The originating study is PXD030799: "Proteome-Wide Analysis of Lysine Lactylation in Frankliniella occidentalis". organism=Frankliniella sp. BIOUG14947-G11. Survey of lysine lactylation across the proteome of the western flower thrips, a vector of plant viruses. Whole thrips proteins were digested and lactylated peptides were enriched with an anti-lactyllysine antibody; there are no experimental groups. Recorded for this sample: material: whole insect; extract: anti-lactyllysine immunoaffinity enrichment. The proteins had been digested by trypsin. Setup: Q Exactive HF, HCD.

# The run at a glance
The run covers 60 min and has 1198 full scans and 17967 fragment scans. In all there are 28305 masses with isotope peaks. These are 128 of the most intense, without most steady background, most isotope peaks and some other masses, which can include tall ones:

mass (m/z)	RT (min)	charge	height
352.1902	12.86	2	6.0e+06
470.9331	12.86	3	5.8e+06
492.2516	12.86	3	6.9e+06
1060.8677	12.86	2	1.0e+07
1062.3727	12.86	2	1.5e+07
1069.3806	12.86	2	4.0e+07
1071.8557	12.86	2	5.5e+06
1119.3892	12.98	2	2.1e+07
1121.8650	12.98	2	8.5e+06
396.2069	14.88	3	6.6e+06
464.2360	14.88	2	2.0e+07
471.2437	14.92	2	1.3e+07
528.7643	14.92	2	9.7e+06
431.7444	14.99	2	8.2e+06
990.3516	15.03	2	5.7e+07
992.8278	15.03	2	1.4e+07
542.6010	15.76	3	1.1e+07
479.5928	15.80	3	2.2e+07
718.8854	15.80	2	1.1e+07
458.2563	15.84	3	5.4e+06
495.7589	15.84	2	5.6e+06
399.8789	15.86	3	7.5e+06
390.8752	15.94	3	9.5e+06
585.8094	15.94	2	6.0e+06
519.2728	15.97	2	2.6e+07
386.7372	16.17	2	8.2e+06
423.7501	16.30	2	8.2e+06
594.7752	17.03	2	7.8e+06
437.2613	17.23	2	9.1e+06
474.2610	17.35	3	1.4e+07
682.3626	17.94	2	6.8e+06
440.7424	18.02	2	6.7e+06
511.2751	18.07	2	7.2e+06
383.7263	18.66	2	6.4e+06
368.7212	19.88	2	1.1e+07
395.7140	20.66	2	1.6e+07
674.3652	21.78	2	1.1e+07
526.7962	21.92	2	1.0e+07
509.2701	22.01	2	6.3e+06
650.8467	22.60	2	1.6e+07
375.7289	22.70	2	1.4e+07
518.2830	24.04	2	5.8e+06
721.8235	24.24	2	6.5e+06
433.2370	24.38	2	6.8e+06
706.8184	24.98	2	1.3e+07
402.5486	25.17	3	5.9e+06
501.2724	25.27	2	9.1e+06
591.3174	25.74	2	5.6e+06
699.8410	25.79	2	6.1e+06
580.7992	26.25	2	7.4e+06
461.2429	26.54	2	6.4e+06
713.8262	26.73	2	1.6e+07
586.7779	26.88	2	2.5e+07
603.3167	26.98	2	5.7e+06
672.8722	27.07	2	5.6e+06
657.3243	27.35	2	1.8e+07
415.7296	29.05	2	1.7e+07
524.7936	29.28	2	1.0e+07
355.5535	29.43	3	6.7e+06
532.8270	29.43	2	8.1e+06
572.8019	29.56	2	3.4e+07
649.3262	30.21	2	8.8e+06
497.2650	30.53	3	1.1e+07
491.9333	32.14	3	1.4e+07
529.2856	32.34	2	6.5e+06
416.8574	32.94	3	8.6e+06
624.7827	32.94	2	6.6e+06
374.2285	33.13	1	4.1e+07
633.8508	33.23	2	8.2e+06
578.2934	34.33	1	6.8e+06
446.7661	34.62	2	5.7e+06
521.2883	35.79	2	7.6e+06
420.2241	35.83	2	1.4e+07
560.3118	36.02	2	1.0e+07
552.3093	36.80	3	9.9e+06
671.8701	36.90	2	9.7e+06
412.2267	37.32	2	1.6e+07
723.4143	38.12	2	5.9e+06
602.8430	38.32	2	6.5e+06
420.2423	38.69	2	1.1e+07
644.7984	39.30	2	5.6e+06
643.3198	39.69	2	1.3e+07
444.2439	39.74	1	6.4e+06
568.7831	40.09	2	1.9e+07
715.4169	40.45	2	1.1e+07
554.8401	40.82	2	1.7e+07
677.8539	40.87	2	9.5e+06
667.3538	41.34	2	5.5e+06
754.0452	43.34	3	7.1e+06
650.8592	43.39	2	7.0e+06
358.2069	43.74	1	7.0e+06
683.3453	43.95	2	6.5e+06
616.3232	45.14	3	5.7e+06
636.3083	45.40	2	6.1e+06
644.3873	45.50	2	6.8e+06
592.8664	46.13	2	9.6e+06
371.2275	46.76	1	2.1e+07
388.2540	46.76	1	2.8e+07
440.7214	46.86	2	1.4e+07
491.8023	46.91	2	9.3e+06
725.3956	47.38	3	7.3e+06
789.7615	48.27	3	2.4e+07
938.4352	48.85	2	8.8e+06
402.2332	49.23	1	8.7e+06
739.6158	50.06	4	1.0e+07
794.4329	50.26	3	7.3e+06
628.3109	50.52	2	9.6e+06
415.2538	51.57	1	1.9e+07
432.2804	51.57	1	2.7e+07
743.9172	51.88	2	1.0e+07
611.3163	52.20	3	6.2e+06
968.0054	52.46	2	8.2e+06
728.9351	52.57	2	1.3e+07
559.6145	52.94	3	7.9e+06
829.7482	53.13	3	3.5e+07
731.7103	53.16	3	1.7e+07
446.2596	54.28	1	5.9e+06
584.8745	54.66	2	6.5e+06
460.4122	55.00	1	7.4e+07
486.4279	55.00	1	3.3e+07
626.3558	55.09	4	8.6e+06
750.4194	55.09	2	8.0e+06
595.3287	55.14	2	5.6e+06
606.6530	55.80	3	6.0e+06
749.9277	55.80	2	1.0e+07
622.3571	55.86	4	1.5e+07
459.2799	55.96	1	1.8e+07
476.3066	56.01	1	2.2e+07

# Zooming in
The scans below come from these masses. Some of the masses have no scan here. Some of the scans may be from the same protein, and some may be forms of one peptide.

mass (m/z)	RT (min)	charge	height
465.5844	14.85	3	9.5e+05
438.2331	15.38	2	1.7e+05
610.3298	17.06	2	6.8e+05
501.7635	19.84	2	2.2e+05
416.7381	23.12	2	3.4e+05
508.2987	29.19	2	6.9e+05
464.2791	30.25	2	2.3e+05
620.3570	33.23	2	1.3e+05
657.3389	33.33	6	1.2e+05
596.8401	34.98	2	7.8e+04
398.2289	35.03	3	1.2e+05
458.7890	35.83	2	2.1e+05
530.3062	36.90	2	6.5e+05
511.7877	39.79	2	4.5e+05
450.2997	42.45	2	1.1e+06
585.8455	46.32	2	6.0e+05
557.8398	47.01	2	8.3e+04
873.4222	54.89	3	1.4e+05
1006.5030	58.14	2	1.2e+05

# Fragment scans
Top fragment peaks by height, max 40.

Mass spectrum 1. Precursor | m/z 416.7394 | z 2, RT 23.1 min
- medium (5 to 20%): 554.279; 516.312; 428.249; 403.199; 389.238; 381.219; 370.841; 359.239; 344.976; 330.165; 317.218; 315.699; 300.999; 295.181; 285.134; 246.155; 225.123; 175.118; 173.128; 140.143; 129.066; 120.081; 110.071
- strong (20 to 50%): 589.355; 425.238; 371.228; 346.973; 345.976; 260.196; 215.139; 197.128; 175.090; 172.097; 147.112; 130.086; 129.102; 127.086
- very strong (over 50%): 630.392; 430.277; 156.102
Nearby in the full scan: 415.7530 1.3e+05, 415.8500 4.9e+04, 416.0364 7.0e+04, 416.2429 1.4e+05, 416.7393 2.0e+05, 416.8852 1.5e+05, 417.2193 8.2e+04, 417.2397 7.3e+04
Ranked matches:
#1 AMK(lac)ALAR (0.90)
Source protein: Uncharacterized protein LOC113208445 (LOC113208445, A0A9C6XSE4, Frankliniella occidentalis)
Ions assigned: a2 at 175.09, y1 at 175.12, y2 at 246.16, y5^2 at 315.70, y3 at 359.24, y6^2 at 381.22, b3 at 403.20, y4 at 430.28, y5 at 630.39

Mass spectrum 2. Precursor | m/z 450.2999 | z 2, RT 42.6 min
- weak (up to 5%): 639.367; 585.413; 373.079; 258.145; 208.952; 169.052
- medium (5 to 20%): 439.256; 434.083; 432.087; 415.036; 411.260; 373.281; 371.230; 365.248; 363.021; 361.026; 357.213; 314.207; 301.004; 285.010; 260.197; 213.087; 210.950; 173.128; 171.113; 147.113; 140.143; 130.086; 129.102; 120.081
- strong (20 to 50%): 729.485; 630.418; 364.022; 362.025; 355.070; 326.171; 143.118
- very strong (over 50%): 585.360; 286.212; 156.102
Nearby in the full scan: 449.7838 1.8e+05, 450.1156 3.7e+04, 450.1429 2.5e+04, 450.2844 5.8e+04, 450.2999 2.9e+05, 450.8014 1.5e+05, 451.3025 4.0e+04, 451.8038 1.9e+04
Ranked matches:
#1 GLVGK(lac)IIK (0.90)
Source protein: Nucleoside diphosphate kinase (LOC113205484, A0A6J1S7C4, Frankliniella occidentalis)
Ions assigned: y1-H2O at 129.10, y1-NH3 at 130.09, a2 at 143.12, y1 at 147.11, b2 at 171.11, y2 at 260.20, internal VGK(lac) at 357.21, y6^2 at 365.25, internal GK(lac)I at 371.23, y3 at 373.28, y5 at 630.42, y6 at 729.49

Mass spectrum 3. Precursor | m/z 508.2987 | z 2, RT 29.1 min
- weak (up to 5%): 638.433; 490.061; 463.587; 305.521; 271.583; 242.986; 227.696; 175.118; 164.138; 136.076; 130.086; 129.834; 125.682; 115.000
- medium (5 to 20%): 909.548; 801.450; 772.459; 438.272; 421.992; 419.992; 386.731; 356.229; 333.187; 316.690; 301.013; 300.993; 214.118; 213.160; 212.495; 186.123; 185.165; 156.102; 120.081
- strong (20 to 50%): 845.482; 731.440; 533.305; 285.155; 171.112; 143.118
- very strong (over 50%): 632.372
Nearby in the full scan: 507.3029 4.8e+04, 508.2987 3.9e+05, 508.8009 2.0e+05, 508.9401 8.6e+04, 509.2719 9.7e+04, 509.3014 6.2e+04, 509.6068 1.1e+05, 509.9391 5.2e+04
Ranked matches:
#1 GLNVVK(lac)TGR (0.90)
Source protein: Nucleoside diphosphate kinase (LOC113205484, A0A6J1S7C4, Frankliniella occidentalis)
Ions assigned: a2 at 143.12, b2 at 171.11, y1 at 175.12, internal NV-CO at 186.12, internal NV at 214.12, b3 at 285.16, y5^2 at 316.69, y3 at 333.19, y4 at 533.31, y5 at 632.37, y6 at 731.44, y7 at 845.48

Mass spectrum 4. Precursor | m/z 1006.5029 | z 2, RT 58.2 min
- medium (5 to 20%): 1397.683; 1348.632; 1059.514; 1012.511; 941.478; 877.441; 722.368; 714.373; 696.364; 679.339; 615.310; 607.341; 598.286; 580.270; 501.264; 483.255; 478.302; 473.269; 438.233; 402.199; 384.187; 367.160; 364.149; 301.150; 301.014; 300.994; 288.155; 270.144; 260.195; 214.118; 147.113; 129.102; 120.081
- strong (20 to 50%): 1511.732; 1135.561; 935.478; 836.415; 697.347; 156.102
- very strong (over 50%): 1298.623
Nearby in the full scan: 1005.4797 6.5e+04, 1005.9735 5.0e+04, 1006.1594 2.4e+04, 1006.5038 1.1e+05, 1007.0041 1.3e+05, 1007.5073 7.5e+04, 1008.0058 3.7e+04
Ranked matches:
#1 GGVSK(lac)NVYEAVNDEAFLK (0.90)
Source protein: Malate dehydrogenase, cytoplasmic (LOC113214741, A0A6J1TGN1, Frankliniella occidentalis)
Ions assigned: imm. F at 120.08, y1-H2O at 129.10, y1 at 147.11, b3 at 214.12, y2 at 260.20, internal SK(lac)-H2O at 270.14, internal SK(lac) at 288.16, b4 at 301.15, internal YEA at 364.15, internal SK(lac)N-H2O at 384.19, internal SK(lac)N at 402.20, a5 at 473.27, y4 at 478.30, b5-H2O at 483.26, b5 at 501.26, b6-NH3 at 598.29, y5 at 607.34, b6 at 615.31, b7-H2O at 696.36, b7-NH3 at 697.35, b7 at 714.37, y6 at 722.37, y7 at 836.42, b8 at 877.44, y8 at 935.48, b10-H2O at 1059.51, y10 at 1135.56, y11 at 1298.62, y12 at 1397.68, y13 at 1511.73

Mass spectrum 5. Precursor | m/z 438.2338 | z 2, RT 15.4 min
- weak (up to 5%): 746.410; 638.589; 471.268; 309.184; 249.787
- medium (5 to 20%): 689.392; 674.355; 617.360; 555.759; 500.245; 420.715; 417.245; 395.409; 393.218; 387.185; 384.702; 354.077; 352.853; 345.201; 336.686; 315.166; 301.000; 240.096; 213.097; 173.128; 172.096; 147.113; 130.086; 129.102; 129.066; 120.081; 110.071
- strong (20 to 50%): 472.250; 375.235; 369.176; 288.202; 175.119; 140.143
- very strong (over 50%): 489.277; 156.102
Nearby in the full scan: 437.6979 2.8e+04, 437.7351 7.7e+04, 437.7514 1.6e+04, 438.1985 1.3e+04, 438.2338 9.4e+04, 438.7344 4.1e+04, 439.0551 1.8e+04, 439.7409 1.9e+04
Ranked matches:
#1 EGK(lac)NSLR (0.90)
Source protein: Multifunctional fusion protein (LOC113205495, A0A9C6XS91, Frankliniella occidentalis)
Ions assigned: y1 at 175.12, y2 at 288.20, internal K(lac)N at 315.17, y5-NH3^2 at 336.69, y5^2 at 345.20, b3-H2O at 369.18, y3 at 375.24, b3 at 387.19, y4-H2O at 471.27, y4-NH3 at 472.25, y4 at 489.28, y5 at 689.39, y6 at 746.41

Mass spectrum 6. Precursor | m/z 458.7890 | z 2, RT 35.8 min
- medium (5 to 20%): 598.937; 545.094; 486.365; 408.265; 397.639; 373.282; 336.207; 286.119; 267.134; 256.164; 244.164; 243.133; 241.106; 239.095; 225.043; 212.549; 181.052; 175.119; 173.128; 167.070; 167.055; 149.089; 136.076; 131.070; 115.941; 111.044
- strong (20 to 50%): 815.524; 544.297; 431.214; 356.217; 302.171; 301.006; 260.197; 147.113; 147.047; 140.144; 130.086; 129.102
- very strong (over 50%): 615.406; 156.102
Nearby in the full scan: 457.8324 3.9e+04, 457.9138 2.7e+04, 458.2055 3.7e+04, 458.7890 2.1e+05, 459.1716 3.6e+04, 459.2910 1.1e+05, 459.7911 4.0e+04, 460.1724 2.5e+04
Ranked matches:
#1 TK(lac)EILLK (0.90)
Source protein: NADH dehydrogenase [ubiquinone] flavoprotein 1, mitochondrial (LOC113211014, A0A6J1SUR9, Frankliniella occidentalis)
Ions assigned: y1-H2O at 129.10, y1-NH3 at 130.09, y1 at 147.11, y2 at 260.20, b2 at 302.17, internal EIL at 356.22, y3 at 373.28, y6^2 at 408.27, b3 at 431.21, y4 at 486.37, b4 at 544.30, y5 at 615.41, y6 at 815.52

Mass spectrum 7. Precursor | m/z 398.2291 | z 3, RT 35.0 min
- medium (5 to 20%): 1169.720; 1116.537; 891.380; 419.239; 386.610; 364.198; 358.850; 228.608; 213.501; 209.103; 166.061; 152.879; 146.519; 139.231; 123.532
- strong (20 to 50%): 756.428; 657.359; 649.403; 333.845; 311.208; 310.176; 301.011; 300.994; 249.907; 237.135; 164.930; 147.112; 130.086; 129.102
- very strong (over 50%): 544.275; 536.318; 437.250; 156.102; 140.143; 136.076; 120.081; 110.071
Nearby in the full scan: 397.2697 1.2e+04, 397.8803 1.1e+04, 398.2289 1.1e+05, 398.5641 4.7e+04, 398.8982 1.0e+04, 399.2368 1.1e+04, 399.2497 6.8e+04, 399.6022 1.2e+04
Ranked matches:
#1 K(lac)VHVIFSYK (0.90)
Source protein: Calreticulin (LOC113214535, A0A6J1TDB1, Frankliniella occidentalis)
Ions assigned: imm. H at 110.07, imm. F at 120.08, y1-H2O at 129.10, y1-NH3 at 130.09, imm. Y at 136.08, y1 at 147.11, internal VH at 237.14, y2 at 310.18, b3-H2O at 419.24, b3 at 437.25, b4 at 536.32, y4 at 544.28, b5 at 649.40, y5 at 657.36, y6 at 756.43

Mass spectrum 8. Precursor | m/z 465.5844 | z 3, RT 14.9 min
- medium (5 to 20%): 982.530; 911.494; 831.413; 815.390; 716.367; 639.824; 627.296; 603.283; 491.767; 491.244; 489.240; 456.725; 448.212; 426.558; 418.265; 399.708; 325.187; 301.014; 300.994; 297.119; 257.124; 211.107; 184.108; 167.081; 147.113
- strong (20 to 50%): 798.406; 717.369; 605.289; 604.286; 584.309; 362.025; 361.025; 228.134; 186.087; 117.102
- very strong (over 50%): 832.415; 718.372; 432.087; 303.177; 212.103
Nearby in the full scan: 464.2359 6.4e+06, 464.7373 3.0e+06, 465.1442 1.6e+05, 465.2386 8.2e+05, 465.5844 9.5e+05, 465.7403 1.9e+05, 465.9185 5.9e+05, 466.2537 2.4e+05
Ranked matches:
#1 VQGQALDQHAK(lac)K (0.85)
#2 VQGQALDQHAKK(lac) (0.05)
Same sequence; the site is what is uncertain.
Source protein: Malate dehydrogenase, cytoplasmic (LOC113214741, A0A6J1TGN1, Frankliniella occidentalis)
Ions assigned (first sequence): y1 at 147.11, b2-NH3 at 211.11, b2 at 228.13, y6^2 at 399.71, y3 at 418.27, b9^2 at 489.24, y8^2 at 491.77, y10^2 at 584.31, y11-NH3^2 at 639.82, y6 at 798.41, y7 at 911.49, y8 at 982.53

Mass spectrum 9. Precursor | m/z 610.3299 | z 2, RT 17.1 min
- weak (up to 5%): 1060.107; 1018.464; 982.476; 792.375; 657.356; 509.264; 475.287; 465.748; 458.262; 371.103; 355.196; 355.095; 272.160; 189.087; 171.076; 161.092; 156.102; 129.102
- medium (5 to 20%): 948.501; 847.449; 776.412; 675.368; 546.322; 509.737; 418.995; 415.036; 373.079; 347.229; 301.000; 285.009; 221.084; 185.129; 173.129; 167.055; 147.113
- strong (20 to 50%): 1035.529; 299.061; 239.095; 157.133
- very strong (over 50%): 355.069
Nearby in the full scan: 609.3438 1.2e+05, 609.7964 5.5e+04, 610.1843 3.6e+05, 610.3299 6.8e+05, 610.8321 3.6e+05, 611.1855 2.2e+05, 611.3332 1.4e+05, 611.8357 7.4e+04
Ranked matches:
#1 AISTATEAQK(lac)K (0.90)
Source protein: Multifunctional fusion protein (LOC113205495, A0A9C6XS91, Frankliniella occidentalis)
Ions assigned: y1-H2O at 129.10, y1 at 147.11, a2 at 157.13, internal ST-CO at 161.09, internal ST-H2O at 171.08, b2 at 185.13, internal ST at 189.09, b3 at 272.16, y2 at 347.23, b4-H2O at 355.20, y3-NH3 at 458.26, y8-H2O^2 at 465.75, y3 at 475.29, y9-H2O^2 at 509.26, y4 at 546.32, y5-H2O at 657.36, y5 at 675.37, y6 at 776.41, y7 at 847.45, y8 at 948.50, y9 at 1035.53

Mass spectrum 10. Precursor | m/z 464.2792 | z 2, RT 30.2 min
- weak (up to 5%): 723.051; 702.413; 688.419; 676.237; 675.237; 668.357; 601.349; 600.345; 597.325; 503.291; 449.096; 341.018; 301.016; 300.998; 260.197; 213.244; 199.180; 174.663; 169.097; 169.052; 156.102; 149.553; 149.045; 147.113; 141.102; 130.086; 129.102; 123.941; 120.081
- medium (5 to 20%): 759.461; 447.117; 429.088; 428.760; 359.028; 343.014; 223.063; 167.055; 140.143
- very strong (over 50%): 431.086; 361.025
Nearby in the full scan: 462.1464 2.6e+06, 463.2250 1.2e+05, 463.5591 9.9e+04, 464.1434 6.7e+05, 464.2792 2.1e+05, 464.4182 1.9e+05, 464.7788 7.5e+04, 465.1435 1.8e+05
Ranked matches:
#1 APAK(lac)DLIK (0.40)
Source protein: Protein yellow (LOC113207251, A0A9C6XB07, Frankliniella occidentalis), if the peptide is right
Ions assigned: y1-H2O at 129.10, y1-NH3 at 130.09, a2 at 141.10, y1 at 147.11, b2 at 169.10, y2 at 260.20, y7^2 at 428.76, b6 at 668.36, y5 at 688.42, y6 at 759.46

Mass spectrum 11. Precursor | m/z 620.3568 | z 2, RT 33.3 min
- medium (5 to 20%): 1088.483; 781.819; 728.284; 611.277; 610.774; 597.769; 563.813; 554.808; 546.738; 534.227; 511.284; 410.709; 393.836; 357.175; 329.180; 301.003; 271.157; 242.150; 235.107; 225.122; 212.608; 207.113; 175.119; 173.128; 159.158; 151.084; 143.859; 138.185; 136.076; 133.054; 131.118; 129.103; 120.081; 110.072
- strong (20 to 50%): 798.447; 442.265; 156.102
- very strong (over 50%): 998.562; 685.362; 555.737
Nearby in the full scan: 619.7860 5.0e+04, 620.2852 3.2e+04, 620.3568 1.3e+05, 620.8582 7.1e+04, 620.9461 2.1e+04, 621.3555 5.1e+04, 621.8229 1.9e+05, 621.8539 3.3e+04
Ranked matches:
#1 IQK(lac)LPENAVR (0.90)
Source protein: UTP--glucose-1-phosphate uridylyltransferase (LOC113207182, A0A9C6U836, Frankliniella occidentalis)
Ions assigned: y1 at 175.12, b2-NH3 at 225.12, b2 at 242.15, internal QK(lac) at 329.18, b3 at 442.27, y9-H2O^2 at 554.81, y9^2 at 563.81, y6 at 685.36, y7 at 798.45, y8 at 998.56

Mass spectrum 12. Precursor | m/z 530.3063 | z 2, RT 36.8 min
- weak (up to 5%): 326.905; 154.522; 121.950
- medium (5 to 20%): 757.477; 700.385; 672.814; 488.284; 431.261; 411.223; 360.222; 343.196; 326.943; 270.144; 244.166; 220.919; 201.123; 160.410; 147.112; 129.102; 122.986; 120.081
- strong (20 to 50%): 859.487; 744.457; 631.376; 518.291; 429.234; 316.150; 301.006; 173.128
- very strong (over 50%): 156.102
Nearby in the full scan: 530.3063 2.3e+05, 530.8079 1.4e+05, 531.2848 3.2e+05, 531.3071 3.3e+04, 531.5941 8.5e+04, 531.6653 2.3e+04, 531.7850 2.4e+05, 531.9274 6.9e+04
Ranked matches:
#1 K(lac)DLLSANVK (0.90)
Source protein: Malate dehydrogenase, cytoplasmic (LOC113214741, A0A6J1TGN1, Frankliniella occidentalis)
Ions assigned: y1-H2O at 129.10, y1 at 147.11, a1 at 173.13, internal LS at 201.12, b2 at 316.15, y3-NH3 at 343.20, y3 at 360.22, b3-H2O at 411.22, b3 at 429.23, y4 at 431.26, y5 at 518.29, y6 at 631.38, b6 at 700.39, y7 at 744.46, y8 at 859.49

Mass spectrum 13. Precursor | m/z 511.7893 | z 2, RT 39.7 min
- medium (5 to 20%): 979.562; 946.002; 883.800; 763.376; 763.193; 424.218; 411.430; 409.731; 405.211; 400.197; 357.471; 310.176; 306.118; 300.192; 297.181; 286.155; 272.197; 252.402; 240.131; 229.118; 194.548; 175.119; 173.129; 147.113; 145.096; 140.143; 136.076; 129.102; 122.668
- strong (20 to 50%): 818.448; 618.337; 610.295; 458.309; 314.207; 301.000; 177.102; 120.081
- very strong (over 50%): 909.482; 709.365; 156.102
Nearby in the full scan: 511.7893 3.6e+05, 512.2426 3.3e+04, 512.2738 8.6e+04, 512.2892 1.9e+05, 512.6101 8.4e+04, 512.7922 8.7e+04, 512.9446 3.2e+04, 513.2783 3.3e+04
Ranked matches:
#1 IK(lac)VWNYK (0.90)
Source protein: Coatomer subunit alpha (LOC113212400, A0A6J1T5G0, Frankliniella occidentalis)
Ions assigned: y1-H2O at 129.10, imm. Y at 136.08, y1 at 147.11, b2-NH3 at 297.18, y2 at 310.18, b2 at 314.21, internal VWN at 400.20, y3 at 424.22, y4 at 610.30, y5 at 709.37, y6 at 909.48

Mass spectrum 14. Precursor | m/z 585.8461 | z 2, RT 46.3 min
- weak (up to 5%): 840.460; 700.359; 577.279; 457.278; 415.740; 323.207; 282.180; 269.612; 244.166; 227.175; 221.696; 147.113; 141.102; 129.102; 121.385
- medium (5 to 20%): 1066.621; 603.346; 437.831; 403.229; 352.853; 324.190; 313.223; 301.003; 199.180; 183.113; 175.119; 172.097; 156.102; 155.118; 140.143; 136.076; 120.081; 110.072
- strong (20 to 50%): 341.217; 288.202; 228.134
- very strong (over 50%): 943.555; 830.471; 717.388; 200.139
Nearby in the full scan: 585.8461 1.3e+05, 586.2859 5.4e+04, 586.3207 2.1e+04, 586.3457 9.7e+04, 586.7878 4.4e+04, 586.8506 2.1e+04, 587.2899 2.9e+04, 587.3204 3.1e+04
Ranked matches:
#1 NLLINK(lac)DIR (0.90)
Source protein: Calreticulin (LOC113214535, A0A6J1TDB1, Frankliniella occidentalis)
Ions assigned: y1 at 175.12, internal LL-CO at 199.18, a2 at 200.14, internal LL at 227.18, b2 at 228.13, y2 at 288.20, a3 at 313.22, b3-H2O at 323.21, b3-NH3 at 324.19, b3 at 341.22, y3 at 403.23, y6^2 at 415.74, y4 at 603.35, y5-NH3 at 700.36, y5 at 717.39, y6 at 830.47, y7 at 943.56

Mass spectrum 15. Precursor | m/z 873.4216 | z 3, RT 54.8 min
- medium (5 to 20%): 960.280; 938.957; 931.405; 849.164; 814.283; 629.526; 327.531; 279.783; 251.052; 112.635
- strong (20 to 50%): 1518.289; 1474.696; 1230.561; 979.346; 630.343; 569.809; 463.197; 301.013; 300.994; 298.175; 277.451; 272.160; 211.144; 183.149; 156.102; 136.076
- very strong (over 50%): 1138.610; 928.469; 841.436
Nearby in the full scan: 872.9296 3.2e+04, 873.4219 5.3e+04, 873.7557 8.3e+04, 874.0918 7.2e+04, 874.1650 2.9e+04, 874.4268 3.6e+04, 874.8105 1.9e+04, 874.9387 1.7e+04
Ranked matches:
#1 FNAHFANELADYSPISPNPK(lac)EGK (0.35)
Source protein: Multifunctional fusion protein (LOC113205495, A0A9C6XS91, Frankliniella occidentalis), if the peptide is right
Ions assigned: imm. Y at 136.08, internal PI-CO at 183.15, internal PI at 211.14, internal PK(lac) at 298.18, y10^2 at 569.81, y5 at 630.34, y7 at 841.44, y8 at 928.47, b8 at 931.41, y10 at 1138.61, b11 at 1230.56

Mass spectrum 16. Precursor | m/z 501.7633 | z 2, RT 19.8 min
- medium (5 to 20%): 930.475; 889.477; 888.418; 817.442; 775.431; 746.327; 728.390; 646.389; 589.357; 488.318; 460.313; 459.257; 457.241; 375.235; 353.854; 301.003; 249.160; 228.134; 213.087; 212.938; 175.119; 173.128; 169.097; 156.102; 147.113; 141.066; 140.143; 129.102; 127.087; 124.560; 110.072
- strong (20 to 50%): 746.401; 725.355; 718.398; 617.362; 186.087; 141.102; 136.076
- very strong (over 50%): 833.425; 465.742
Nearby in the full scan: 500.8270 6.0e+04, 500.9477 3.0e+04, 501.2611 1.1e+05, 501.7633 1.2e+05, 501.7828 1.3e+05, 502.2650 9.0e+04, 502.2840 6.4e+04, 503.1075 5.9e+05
Ranked matches:
#1 GGAAEEIK(lac)R (0.90)
Source protein: Amino acid transporter (LOC113211495, A0A9C6X6B2, Frankliniella occidentalis)
Ions assigned: y1 at 175.12, b3 at 186.09, y2 at 375.24, y3 at 488.32, y4 at 617.36, y5-H2O at 728.39, y5 at 746.40, y6 at 817.44

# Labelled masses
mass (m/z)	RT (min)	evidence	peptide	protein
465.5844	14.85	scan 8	VQGQALDQHAK(lac)K (site uncertain)	Malate dehydrogenase, cytoplasmic (A0A6J1TGN1)
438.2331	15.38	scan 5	EGK(lac)NSLR	Multifunctional fusion protein (A0A9C6XS91)
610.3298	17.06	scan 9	AISTATEAQK(lac)K	Multifunctional fusion protein (A0A9C6XS91)
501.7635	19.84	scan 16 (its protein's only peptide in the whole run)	GGAAEEIK(lac)R	Amino acid transporter (A0A9C6X6B2) (rests on one peptide)
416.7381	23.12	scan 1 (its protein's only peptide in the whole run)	AMK(lac)ALAR	Uncharacterized protein LOC113208445 (A0A9C6XSE4) (rests on one peptide)
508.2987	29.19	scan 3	GLNVVK(lac)TGR	Nucleoside diphosphate kinase (A0A6J1S7C4)
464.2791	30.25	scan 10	APAK(lac)DLIK (only a guess)	Protein yellow (A0A9C6XB07), if the peptide is right
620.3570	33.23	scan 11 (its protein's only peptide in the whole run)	IQK(lac)LPENAVR	UTP--glucose-1-phosphate uridylyltransferase (A0A9C6U836) (rests on one peptide)
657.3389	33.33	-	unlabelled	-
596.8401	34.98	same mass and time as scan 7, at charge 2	K(lac)VHVIFSYK	Calreticulin (A0A6J1TDB1)
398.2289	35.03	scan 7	K(lac)VHVIFSYK	Calreticulin (A0A6J1TDB1)
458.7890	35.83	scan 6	TK(lac)EILLK	NADH dehydrogenase [ubiquinone] flavoprotein 1, mitochondrial (A0A6J1SUR9)
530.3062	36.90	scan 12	K(lac)DLLSANVK	Malate dehydrogenase, cytoplasmic (A0A6J1TGN1)
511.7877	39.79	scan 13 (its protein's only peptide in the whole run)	IK(lac)VWNYK	Coatomer subunit alpha (A0A6J1T5G0) (rests on one peptide)
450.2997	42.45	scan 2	GLVGK(lac)IIK	Nucleoside diphosphate kinase (A0A6J1S7C4)
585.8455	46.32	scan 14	NLLINK(lac)DIR	Calreticulin (A0A6J1TDB1)
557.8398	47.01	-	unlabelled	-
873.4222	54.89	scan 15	FNAHFANELADYSPISPNPK(lac)EGK (only a guess)	Multifunctional fusion protein (A0A9C6XS91), if the peptide is right
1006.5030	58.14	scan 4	GGVSK(lac)NVYEAVNDEAFLK	Malate dehydrogenase, cytoplasmic (A0A6J1TGN1)

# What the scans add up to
- Scans 2 and 3: 2 peptides of Nucleoside diphosphate kinase (LOC113205484, A0A6J1S7C4, Frankliniella occidentalis). These scans cover residues 20-27 and 81-89 of its 153 residues.
- Scans 4, 8 and 12: 3 peptides of Malate dehydrogenase, cytoplasmic (LOC113214741, A0A6J1TGN1, Frankliniella occidentalis). These scans cover residues 174-182, 186-197 and 278-295 of its 407 residues.
- Scans 5 and 9: 2 peptides of Multifunctional fusion protein (LOC113205495, A0A9C6XS91, Frankliniella occidentalis). These scans cover residues 107-117 and 194-200 of its 567 residues. Scan 15 may belong here too.
- Scans 7 and 14: 2 peptides of Calreticulin (LOC113214535, A0A6J1TDB1, Frankliniella occidentalis). These scans cover residues 142-150 and 153-161 of its 407 residues.